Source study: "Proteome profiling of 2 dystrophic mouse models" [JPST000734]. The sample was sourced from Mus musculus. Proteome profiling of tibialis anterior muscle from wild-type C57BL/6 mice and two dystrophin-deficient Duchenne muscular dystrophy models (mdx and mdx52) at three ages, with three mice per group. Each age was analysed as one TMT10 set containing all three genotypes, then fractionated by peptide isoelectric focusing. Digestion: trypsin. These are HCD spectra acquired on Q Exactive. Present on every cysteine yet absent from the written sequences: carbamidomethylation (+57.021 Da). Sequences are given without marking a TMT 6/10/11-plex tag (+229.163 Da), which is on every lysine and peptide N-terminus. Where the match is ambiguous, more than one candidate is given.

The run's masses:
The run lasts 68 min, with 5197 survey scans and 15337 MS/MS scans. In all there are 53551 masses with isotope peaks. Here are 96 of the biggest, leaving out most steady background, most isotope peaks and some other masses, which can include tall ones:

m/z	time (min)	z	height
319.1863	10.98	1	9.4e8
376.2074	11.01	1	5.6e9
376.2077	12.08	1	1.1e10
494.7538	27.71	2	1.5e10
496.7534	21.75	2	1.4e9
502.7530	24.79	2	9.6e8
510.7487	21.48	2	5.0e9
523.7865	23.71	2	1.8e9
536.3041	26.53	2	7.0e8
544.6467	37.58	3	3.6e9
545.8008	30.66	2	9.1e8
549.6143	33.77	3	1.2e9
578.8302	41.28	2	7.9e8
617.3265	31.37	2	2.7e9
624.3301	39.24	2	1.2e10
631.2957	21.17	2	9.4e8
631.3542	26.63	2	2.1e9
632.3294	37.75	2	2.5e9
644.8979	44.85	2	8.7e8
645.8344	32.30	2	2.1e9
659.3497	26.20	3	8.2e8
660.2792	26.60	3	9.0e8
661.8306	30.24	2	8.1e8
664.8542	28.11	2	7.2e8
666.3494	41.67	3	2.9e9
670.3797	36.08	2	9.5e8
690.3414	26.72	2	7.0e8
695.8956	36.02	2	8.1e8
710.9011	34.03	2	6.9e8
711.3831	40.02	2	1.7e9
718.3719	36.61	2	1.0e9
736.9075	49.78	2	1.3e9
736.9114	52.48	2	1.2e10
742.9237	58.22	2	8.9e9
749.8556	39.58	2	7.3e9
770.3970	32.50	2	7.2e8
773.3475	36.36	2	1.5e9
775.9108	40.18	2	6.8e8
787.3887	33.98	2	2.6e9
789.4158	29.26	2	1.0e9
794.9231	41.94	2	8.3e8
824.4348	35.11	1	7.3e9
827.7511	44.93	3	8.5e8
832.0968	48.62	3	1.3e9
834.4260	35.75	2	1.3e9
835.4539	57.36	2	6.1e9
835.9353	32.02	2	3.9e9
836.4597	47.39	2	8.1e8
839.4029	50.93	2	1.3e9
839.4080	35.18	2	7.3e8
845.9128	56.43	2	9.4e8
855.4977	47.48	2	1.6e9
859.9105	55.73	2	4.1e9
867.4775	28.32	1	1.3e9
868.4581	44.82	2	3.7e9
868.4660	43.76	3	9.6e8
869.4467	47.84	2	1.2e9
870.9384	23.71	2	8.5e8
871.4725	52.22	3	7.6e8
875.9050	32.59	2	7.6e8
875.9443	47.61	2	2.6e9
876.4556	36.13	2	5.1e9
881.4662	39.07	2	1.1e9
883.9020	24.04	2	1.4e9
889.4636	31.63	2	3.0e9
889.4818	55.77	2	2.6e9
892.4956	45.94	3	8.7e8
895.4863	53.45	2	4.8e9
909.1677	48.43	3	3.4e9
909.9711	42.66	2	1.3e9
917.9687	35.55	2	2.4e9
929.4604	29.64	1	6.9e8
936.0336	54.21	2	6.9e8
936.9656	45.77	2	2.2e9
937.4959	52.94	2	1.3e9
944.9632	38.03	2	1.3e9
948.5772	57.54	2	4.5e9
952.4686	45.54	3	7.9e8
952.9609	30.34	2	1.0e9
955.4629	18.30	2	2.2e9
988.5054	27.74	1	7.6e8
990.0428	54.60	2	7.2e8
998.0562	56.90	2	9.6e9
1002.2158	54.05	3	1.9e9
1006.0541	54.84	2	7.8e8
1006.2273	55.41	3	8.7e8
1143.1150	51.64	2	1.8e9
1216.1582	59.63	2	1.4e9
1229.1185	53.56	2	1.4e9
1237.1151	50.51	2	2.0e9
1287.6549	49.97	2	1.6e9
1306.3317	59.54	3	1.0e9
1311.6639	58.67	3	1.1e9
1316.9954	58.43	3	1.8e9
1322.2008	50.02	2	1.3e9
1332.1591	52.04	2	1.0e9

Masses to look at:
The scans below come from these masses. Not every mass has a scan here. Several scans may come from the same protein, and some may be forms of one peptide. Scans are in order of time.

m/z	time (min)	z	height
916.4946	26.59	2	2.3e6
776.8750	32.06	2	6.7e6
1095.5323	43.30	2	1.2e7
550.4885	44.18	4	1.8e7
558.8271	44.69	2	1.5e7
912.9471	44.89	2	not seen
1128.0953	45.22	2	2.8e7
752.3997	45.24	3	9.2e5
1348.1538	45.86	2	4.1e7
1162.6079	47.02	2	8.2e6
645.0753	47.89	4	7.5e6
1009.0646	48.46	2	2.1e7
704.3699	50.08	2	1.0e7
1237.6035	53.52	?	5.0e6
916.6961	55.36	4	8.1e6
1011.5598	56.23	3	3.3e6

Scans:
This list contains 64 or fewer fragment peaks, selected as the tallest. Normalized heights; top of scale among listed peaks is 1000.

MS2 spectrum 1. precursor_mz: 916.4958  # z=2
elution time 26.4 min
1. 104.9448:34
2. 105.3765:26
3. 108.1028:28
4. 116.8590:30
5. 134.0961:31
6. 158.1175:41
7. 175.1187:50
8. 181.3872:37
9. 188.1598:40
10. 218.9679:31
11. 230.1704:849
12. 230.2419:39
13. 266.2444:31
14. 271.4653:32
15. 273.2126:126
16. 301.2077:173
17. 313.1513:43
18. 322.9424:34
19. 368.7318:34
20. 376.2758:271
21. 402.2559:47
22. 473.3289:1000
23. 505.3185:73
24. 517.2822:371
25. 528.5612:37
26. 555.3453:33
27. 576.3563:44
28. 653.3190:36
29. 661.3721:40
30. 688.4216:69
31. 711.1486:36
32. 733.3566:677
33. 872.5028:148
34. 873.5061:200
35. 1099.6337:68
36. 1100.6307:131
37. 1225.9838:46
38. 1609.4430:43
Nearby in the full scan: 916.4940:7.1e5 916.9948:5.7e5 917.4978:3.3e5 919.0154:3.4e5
Ranking:
  ATDTDPSQVSQPK: 0.99
Fragment annotation: 230.1704 = tag ion, 273.2126 = a1, 301.2077 = b1, 313.1513 = PSQ internal, 376.2758 = y1, 402.2559 = b2, 473.3289 = y2, 517.2822 = b3, 688.4216 = y4, 733.3566 = b5, 1099.6337 = y8

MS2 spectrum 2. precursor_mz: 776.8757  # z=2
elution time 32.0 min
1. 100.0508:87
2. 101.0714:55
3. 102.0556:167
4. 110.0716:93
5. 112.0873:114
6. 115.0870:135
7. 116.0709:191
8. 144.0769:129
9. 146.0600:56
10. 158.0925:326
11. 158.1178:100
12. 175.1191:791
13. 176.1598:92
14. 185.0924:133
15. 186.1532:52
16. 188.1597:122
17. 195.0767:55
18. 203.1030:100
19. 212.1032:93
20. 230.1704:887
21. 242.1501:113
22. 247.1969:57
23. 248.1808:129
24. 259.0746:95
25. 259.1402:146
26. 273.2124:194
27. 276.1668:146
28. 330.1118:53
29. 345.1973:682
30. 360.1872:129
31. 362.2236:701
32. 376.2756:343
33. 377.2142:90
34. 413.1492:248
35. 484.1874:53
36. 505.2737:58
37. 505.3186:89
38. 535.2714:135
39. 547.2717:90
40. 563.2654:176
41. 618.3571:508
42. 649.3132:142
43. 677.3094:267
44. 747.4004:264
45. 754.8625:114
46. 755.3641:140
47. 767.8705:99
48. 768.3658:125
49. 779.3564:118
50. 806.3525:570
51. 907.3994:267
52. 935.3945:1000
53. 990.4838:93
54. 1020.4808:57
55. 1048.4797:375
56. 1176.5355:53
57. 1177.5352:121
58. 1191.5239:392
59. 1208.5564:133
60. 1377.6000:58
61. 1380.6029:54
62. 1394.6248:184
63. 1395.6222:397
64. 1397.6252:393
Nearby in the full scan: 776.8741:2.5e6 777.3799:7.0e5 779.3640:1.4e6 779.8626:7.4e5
Ranking:
  DW(diox)NEELQTTR: 0.90
Fragment annotation: 101.0714 = Q immonium, 102.0556 = E immonium, 112.0873 = R-NH3 immonium, 158.0925 = y1-NH3, 175.1191 = y1, 185.0924 = TT-H2O internal, 203.1030 = TT internal, 230.1704 = tag ion, 242.1501 = LQ internal, 259.1402 = y2-NH3, 276.1668 = y2, 345.1973 = b1, 360.1872 = y3-NH3, 377.2142 = y3, 505.2737 = y4, 535.2714 = a2, 563.2654 = b2, 618.3571 = y5, 649.3132 = a3, 677.3094 = b3, 747.4004 = y6, 767.8705 = precursor-H2O(2+), 768.3658 = precursor-NH3(2+), 806.3525 = b4, 907.3994 = a5, 935.3945 = b5, 990.4838 = y8, 1020.4808 = a6, 1048.4797 = b6, 1176.5355 = b7, 1191.5239 = y9-NH3, 1208.5564 = y9

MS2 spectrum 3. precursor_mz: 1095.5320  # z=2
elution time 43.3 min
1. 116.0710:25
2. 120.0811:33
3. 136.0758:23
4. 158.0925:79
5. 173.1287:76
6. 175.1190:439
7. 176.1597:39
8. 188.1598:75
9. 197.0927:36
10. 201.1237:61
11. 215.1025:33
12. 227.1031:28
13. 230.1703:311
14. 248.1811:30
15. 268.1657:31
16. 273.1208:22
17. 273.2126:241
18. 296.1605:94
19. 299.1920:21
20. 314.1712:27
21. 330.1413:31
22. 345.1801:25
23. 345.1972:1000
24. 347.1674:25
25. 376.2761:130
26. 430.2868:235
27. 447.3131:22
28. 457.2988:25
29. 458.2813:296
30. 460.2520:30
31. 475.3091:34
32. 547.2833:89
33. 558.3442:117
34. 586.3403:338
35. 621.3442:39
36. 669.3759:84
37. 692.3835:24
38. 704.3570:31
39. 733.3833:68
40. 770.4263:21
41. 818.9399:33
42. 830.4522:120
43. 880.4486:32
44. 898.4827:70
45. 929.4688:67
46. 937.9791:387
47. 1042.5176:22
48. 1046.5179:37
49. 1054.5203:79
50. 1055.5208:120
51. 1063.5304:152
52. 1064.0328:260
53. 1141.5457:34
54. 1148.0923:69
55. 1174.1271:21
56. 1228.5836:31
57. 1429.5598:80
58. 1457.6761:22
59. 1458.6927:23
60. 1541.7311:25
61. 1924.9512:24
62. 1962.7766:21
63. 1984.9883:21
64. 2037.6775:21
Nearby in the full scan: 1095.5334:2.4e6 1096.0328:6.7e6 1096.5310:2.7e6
Ranking:
  DIQM(ox)TQSSSSFSVSLGDR: 0.98
Fragment annotation: 120.0811 = F immonium, 158.0925 = y1-NH3, 173.1287 = SL-CO internal, 175.1190 = y1, 201.1237 = SL internal, 230.1703 = tag ion, 273.1208 = y2-NH3, 330.1413 = y3-NH3, 345.1972 = b1, 347.1674 = y3, 430.2868 = a2, 458.2813 = b2, 460.2520 = y4, 547.2833 = y5, 558.3442 = a3, 586.3403 = b3, 669.3759 = b4-CH4SO, 770.4263 = b5-CH4SO, 880.4486 = y8, 898.4827 = b6-CH4SO, 1054.5203 = y10, 1063.5304 = precursor-CH4SO(2+), 1064.0328 = precursor-CH4SO(2+) iso1, 1141.5457 = y11, 1228.5836 = y12, 1457.6761 = b11

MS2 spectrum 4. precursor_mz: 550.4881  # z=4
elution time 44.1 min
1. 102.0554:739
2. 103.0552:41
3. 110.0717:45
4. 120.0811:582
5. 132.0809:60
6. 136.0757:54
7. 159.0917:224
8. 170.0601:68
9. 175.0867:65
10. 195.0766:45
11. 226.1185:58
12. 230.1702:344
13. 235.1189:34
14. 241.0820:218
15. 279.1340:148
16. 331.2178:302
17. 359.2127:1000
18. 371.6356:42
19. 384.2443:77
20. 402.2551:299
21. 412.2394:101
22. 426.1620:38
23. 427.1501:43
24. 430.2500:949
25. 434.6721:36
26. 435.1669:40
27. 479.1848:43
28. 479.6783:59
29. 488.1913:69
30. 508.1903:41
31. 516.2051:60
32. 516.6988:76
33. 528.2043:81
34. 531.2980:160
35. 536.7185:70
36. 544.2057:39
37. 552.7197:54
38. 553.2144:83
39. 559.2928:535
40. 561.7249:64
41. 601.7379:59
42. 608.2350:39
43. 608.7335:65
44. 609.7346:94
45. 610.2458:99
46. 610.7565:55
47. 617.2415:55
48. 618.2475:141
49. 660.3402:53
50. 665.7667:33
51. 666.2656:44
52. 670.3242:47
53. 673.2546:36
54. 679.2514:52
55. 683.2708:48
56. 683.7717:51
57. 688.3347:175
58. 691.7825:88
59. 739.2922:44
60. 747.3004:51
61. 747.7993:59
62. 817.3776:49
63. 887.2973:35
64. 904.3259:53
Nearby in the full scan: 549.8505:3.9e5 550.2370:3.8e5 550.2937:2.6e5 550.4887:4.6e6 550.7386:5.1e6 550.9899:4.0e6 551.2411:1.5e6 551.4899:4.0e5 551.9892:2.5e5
Ranking: unassigned

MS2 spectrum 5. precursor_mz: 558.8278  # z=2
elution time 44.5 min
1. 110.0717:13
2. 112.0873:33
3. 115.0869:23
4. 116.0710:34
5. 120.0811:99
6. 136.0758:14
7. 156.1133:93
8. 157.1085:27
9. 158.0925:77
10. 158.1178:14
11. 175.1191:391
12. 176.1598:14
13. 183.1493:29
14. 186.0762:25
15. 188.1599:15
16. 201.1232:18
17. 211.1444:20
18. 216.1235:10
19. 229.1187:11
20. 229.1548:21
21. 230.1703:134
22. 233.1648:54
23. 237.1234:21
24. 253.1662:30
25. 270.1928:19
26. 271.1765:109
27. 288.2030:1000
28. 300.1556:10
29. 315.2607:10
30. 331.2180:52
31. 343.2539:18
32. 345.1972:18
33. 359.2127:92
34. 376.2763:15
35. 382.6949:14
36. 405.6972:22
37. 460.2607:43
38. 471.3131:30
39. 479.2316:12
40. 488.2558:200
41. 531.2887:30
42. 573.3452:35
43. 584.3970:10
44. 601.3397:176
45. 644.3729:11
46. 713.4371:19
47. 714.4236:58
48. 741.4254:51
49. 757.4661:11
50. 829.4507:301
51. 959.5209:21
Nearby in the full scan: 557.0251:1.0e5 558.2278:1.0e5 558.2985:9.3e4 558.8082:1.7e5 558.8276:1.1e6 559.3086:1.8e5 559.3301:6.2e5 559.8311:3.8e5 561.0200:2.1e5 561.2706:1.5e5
Ranking:
  EELLDIR: 0.99
Fragment annotation: 112.0873 = R-NH3 immonium, 157.1085 = y1-H2O, 158.0925 = y1-NH3, 175.1191 = y1, 201.1232 = LD-CO internal, 229.1187 = LD internal, 230.1703 = tag ion, 270.1928 = y2-H2O, 271.1765 = y2-NH3, 288.2030 = y2, 331.2180 = a1, 359.2127 = b1, 460.2607 = a2, 488.2558 = b2, 573.3452 = a3, 601.3397 = b3, 714.4236 = b4, 829.4507 = b5

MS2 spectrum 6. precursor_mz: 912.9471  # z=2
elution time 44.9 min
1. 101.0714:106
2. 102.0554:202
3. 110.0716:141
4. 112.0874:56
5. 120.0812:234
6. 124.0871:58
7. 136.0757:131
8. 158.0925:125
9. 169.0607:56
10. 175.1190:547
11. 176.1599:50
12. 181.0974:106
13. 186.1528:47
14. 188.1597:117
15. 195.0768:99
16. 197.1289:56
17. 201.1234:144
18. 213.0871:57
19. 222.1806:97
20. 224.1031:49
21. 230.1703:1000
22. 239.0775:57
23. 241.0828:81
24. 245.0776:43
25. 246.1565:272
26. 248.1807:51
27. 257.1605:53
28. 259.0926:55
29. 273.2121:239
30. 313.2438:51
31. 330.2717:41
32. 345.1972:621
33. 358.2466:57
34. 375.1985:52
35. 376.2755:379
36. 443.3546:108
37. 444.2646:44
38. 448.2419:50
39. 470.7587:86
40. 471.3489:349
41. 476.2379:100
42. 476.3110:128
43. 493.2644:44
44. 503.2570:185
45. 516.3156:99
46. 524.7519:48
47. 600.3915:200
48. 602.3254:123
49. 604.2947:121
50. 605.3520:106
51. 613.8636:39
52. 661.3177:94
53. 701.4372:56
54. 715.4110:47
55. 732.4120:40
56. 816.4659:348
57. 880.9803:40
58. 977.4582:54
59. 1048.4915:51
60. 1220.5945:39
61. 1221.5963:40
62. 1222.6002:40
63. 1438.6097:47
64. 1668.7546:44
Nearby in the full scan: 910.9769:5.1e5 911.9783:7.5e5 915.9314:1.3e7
Ranking:
  DMQGSTQAMEEIVR with an M+1 precursor: 0.99
Fragment annotation: 101.0714 = Q immonium, 102.0554 = E immonium, 112.0874 = R-NH3 immonium, 158.0925 = y1-NH3, 175.1190 = y1, 230.1703 = tag ion, 257.1605 = y2-NH3, 345.1972 = b1, 448.2419 = a2, 476.2379 = b2, 516.3156 = y4, 604.2947 = b3, 661.3177 = b4, 977.4582 = b7, 1048.4915 = b8, 1220.5945 = y11, 1221.5963 = y11 iso1, 1222.6002 = y11 iso2

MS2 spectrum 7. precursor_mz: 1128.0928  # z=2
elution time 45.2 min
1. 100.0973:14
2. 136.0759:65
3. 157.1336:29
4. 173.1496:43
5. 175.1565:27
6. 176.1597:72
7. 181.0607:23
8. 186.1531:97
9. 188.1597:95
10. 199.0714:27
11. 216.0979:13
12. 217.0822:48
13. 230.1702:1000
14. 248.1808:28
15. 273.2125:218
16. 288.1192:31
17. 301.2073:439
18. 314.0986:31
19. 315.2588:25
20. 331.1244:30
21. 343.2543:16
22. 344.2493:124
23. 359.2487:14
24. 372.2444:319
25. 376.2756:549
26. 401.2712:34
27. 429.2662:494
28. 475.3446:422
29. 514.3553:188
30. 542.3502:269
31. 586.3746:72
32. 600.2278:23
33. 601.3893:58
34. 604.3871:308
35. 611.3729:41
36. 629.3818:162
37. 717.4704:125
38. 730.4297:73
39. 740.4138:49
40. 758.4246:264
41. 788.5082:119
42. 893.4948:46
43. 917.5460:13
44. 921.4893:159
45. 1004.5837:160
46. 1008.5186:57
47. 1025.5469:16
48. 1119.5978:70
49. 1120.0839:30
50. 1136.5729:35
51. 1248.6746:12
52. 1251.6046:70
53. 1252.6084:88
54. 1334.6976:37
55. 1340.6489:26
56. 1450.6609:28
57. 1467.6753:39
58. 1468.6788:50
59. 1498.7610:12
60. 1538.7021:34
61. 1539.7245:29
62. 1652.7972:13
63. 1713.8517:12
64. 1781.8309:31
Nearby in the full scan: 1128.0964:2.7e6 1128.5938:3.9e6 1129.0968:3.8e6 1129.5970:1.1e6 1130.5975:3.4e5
Ranking:
  AAGLSEYSQDSEAIEVK: 0.99
Fragment annotation: 136.0759 = Y immonium, 199.0714 = SE-H2O internal, 216.0979 = SQ internal, 217.0822 = SE internal, 230.1702 = tag ion, 273.2125 = a1, 288.1192 = SEA internal, 301.2073 = b1, 331.1244 = SQD internal, 344.2493 = a2, 359.2487 = y1-NH3, 372.2444 = b2, 376.2756 = y1, 401.2712 = a3, 429.2662 = b3, 475.3446 = y2, 514.3553 = a4, 542.3502 = b4, 586.3746 = y3-H2O, 601.3893 = a5, 604.3871 = y3, 611.3729 = b5-H2O, 629.3818 = b5, 717.4704 = y4, 730.4297 = a6, 740.4138 = b6-H2O, 758.4246 = b6, 788.5082 = y5, 893.4948 = a7, 917.5460 = y6, 921.4893 = b7, 1004.5837 = y7, 1008.5186 = b8, 1136.5729 = b9, 1251.6046 = b10, 1252.6084 = b10 iso1, 1334.6976 = y10, 1450.6609 = b12-NH3, 1467.6753 = b12, 1468.6788 = b12 iso1, 1713.8517 = y13

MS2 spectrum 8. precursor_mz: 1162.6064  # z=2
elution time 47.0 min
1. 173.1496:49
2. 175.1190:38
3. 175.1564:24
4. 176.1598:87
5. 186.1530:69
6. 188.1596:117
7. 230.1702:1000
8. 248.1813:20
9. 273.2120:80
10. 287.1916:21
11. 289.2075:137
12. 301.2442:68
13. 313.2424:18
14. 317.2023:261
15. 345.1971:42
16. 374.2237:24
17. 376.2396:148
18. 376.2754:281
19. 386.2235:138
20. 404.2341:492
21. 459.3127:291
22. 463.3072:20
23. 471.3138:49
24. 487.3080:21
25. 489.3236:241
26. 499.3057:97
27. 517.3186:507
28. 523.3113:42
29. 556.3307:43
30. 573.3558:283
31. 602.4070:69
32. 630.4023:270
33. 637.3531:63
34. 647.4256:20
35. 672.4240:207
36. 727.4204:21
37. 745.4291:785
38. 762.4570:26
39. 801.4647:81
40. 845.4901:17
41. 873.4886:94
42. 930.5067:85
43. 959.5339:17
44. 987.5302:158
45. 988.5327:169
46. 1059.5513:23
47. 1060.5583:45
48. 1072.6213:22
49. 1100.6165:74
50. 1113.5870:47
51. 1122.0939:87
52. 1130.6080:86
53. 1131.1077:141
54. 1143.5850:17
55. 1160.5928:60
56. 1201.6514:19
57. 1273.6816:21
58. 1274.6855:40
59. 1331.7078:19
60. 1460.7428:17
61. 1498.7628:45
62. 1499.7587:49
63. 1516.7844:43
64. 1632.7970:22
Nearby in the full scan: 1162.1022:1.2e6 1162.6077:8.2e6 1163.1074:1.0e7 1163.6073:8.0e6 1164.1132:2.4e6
Ranking:
  SSLLDQNLTEEEVNM(ox)K: 0.99
Fragment annotation: 230.1702 = tag ion, 289.2075 = a1, 317.2023 = b1, 376.2396 = a2, 376.2754 = y1, 386.2235 = b2-H2O, 404.2341 = b2, 459.3127 = y2-CH4SO, 489.3236 = a3, 499.3057 = b3-H2O, 517.3186 = b3, 523.3113 = y2, 573.3558 = y3-CH4SO, 602.4070 = a4, 630.4023 = b4, 637.3531 = y3, 672.4240 = y4-CH4SO, 727.4204 = b5-H2O, 745.4291 = b5, 801.4647 = y5-CH4SO, 845.4901 = a6, 873.4886 = b6, 930.5067 = y6-CH4SO, 959.5339 = a7, 987.5302 = b7, 988.5327 = b7 iso1, 1059.5513 = y7-CH4SO, 1072.6213 = a8, 1100.6165 = b8, 1130.6080 = precursor-CH4SO(2+), 1131.1077 = precursor-CH4SO(2+) iso1, 1160.5928 = y8-CH4SO, 1201.6514 = b9, 1273.6816 = y9-CH4SO

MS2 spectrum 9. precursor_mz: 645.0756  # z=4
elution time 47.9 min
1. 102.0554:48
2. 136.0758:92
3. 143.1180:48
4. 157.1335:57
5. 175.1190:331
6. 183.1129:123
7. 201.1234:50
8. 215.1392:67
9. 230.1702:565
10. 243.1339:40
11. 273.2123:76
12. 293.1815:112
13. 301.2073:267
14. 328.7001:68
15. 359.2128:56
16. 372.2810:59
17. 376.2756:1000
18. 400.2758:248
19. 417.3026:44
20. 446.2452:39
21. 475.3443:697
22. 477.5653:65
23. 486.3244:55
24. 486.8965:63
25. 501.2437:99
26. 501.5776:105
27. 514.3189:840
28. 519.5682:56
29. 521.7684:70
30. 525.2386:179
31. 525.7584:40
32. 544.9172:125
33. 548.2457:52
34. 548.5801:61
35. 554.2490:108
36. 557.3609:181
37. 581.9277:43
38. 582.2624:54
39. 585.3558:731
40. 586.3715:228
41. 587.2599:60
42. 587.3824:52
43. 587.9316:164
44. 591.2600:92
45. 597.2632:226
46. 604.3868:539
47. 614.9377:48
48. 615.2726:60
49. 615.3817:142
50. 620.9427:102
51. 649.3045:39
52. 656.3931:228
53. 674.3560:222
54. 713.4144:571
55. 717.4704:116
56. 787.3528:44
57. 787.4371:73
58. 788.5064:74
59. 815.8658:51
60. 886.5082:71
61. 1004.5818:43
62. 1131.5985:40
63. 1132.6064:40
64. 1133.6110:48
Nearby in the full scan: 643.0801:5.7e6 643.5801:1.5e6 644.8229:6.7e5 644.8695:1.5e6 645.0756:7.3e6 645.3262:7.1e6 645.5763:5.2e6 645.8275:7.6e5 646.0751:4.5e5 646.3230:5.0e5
Relative to scan 7, the neutral mass is about 322.10 Da heavier. Shared peaks include scan 7's b1, y1, y2, y3, y4, y5 and y7.
Ranking:
  AVNAAGLSEYSQDSEAIEVK with a calcium ion in place of two protons (+37.947 Da); the site is not settled: 0.90
Fragment annotation: 102.0554 = E immonium, 136.0758 = Y immonium, 183.1129 = LS-H2O internal, 201.1234 = LS internal, 215.1392 = IE-CO internal, 230.1702 = tag ion, 243.1339 = IE internal, 273.2123 = a1, 301.2073 = b1, 372.2810 = a2, 376.2756 = y1, 400.2758 = b2, 475.3443 = y2, 486.3244 = a3, 514.3189 = b3, 557.3609 = a4, 585.3558 = b4, 586.3715 = y3-H2O, 604.3868 = y3, 656.3931 = b5, 713.4144 = b6, 717.4704 = y4, 788.5064 = y5, 1004.5818 = y7

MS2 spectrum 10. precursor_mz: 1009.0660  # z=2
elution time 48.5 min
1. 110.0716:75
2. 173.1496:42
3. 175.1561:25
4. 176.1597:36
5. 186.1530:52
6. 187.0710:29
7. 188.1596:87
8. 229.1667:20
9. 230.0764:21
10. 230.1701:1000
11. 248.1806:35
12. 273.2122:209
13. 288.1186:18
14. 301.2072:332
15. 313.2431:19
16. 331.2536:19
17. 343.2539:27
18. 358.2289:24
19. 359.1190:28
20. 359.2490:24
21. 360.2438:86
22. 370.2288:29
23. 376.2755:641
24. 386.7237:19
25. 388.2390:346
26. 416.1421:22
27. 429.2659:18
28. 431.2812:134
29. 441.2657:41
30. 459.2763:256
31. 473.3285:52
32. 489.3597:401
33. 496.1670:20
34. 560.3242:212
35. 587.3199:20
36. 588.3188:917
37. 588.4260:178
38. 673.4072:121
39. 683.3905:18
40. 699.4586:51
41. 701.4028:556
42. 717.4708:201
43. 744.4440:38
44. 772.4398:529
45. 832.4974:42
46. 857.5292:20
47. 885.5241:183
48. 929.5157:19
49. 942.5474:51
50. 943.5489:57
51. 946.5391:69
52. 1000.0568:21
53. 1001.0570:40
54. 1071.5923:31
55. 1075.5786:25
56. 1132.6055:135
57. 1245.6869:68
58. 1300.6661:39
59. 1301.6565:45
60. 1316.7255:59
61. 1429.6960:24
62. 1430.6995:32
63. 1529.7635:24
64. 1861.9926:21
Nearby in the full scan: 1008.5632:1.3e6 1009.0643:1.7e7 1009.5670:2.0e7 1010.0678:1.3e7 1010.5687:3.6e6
Ranking:
  ASAELALGENN(deam)EVLK: 0.99
Fragment annotation: 187.0710 = GE internal, 230.0764 = NN(deam) internal, 230.1701 = tag ion, 273.2122 = a1, 288.1186 = SAE internal, 301.2072 = b1, 359.1190 = ENN(deam) internal, 359.2490 = y1-NH3, 360.2438 = a2, 370.2288 = b2-H2O, 376.2755 = y1, 388.2390 = b2, 416.1421 = GENN(deam) internal, 431.2812 = a3, 441.2657 = b3-H2O, 459.2763 = b3, 489.3597 = y2, 560.3242 = a4, 588.3188 = b4, 588.4260 = y3, 673.4072 = a5, 683.3905 = b5-H2O, 699.4586 = y4-H2O, 701.4028 = b5, 717.4708 = y4, 744.4440 = a6, 772.4398 = b6, 832.4974 = y5, 857.5292 = a7, 885.5241 = b7, 929.5157 = y6-NH3, 942.5474 = b8, 943.5489 = b8 iso1, 946.5391 = y6, 1000.0568 = precursor-H2O(2+), 1071.5923 = b9, 1075.5786 = y7, 1132.6055 = y8, 1245.6869 = y9, 1300.6661 = b11, 1316.7255 = y10, 1429.6960 = b12, 1430.6995 = b12 iso1

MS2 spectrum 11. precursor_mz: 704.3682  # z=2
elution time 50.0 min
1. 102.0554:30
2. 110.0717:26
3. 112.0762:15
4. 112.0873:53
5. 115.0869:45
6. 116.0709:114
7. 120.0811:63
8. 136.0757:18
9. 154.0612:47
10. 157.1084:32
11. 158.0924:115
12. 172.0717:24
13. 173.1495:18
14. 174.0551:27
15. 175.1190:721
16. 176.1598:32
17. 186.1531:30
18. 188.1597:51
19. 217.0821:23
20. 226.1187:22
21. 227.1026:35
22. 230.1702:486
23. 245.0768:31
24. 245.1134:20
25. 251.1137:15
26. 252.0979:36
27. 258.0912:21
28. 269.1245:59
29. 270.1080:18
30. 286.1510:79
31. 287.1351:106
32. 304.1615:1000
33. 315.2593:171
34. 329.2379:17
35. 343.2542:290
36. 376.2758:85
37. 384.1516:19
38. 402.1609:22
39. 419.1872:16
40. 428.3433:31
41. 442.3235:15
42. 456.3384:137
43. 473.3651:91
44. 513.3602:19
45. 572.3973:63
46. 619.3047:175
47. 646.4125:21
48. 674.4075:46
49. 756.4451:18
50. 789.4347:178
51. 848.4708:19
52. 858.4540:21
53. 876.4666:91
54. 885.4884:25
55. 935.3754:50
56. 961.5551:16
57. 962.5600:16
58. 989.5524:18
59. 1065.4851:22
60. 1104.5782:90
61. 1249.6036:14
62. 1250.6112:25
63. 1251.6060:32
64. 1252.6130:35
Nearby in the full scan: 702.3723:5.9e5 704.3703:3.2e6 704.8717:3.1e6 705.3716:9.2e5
Ranking:
  LIW(diox)DSLDER: 0.90
Fragment annotation: 102.0554 = E immonium, 112.0873 = R-NH3 immonium, 157.1084 = y1-H2O, 158.0924 = y1-NH3, 175.1190 = y1, 217.0821 = DE-CO internal, 230.1702 = tag ion, 245.0768 = DE internal, 286.1510 = y2-H2O, 287.1351 = y2-NH3, 304.1615 = y2, 315.2593 = a1, 343.2542 = b1, 402.1609 = y3-NH3, 419.1872 = y3, 428.3433 = a2, 456.3384 = b2, 619.3047 = y5, 646.4125 = a3, 674.4075 = b3, 789.4347 = b4, 848.4708 = a5, 858.4540 = b5-H2O, 876.4666 = b5, 935.3754 = y7-NH3, 961.5551 = a6, 962.5600 = a6 iso1, 989.5524 = b6, 1065.4851 = y8, 1104.5782 = b7

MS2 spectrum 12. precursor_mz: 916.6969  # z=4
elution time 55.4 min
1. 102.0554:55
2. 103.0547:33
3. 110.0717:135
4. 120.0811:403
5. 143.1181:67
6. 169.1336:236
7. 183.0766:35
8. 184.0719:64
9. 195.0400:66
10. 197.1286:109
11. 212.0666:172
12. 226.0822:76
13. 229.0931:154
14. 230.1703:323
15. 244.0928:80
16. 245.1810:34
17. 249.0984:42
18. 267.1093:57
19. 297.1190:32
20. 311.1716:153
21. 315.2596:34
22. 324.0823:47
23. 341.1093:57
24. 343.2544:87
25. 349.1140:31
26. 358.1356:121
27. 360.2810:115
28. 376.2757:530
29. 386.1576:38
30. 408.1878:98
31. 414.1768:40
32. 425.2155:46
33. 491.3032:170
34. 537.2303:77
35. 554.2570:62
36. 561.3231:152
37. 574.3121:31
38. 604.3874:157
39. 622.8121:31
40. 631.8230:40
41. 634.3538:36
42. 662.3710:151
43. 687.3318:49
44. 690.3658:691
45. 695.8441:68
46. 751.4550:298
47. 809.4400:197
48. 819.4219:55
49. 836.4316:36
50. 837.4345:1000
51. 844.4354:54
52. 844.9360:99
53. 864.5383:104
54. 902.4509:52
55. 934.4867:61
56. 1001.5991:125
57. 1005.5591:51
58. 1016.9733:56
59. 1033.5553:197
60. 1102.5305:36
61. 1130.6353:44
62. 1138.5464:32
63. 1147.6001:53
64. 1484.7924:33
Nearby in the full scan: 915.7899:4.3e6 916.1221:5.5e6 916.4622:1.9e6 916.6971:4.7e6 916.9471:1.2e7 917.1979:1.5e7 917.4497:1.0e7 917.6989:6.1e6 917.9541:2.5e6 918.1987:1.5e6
Ranking:
  LW(diox)EFPVNNEAGLDDDGSEFHEHIFLDK: 0.90
Fragment annotation: 102.0554 = E immonium, 110.0717 = H immonium, 120.0811 = F immonium, 169.1336 = PV-CO internal, 197.1286 = PV internal, 226.0822 = NE-H2O internal, 229.0931 = NN internal, 230.1703 = tag ion, 244.0928 = NE internal, 249.0984 = HE-H2O internal, 267.1093 = HE internal, 311.1716 = PVN internal, 315.2596 = a1, 343.2544 = b1, 358.1356 = NNE internal, 376.2757 = y1, 414.1768 = EFH internal, 425.2155 = PVNN internal, 491.3032 = y2, 554.2570 = PVNNE internal, 561.3231 = b2, 604.3874 = y3, 634.3538 = y8(2+), 662.3710 = a3, 690.3658 = b3, 751.4550 = y4, 809.4400 = a4, 819.4219 = b4-H2O, 837.4345 = b4, 844.4354 = y12(2+), 844.9360 = y12(2+) iso1, 864.5383 = y5, 934.4867 = b5, 1001.5991 = y6, 1005.5591 = a6, 1016.9733 = y15(2+), 1033.5553 = b6, 1130.6353 = y7, 1147.6001 = b7

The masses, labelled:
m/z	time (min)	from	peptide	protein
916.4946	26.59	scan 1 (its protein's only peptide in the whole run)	ATDTDPSQVSQPK	Emilin2 (rests on one peptide)
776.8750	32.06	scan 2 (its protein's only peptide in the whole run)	DW(diox)NEELQTTR	Cluh (rests on one peptide)
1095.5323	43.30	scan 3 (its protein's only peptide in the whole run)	DIQM(ox)TQSSSSFSVSLGDR	scFv 6H8 (rests on one peptide)
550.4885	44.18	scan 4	no label	-
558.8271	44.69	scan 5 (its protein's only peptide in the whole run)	EELLDIR	Cyth3 (rests on one peptide)
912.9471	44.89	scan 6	DMQGSTQAMEEIVR with an M+1 precursor	Dst
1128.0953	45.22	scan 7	AAGLSEYSQDSEAIEVK	Myom1
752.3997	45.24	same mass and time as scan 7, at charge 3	AAGLSEYSQDSEAIEVK	Myom1
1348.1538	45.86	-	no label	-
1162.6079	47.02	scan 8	SSLLDQNLTEEEVNM(ox)K	Dst
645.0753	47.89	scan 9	AVNAAGLSEYSQDSEAIEVK with a calcium ion in place of two protons (+37.947 Da) (unlocalised)	Myom1
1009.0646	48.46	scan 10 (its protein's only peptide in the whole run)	ASAELALGENN(deam)EVLK	Got2 (rests on one peptide)
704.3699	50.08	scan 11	LIW(diox)DSLDER	Dst
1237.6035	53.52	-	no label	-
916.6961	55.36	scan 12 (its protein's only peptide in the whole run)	LW(diox)EFPVNNEAGLDDDGSEFHEHIFLDK	Mrps31 (rests on one peptide)
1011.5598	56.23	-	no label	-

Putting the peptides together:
- Scans 6, 8 and 11: 3 peptides of Dystonin (Dst, Q91ZU6). These scans cover residues 591-606, 3618-3631 and 6178-6186 of its 7393 residues.
- Scans 7 and 9: 2 peptides of Myomesin-1 (Myom1, Q62234). These scans cover residues 793-812 of its 1667 residues.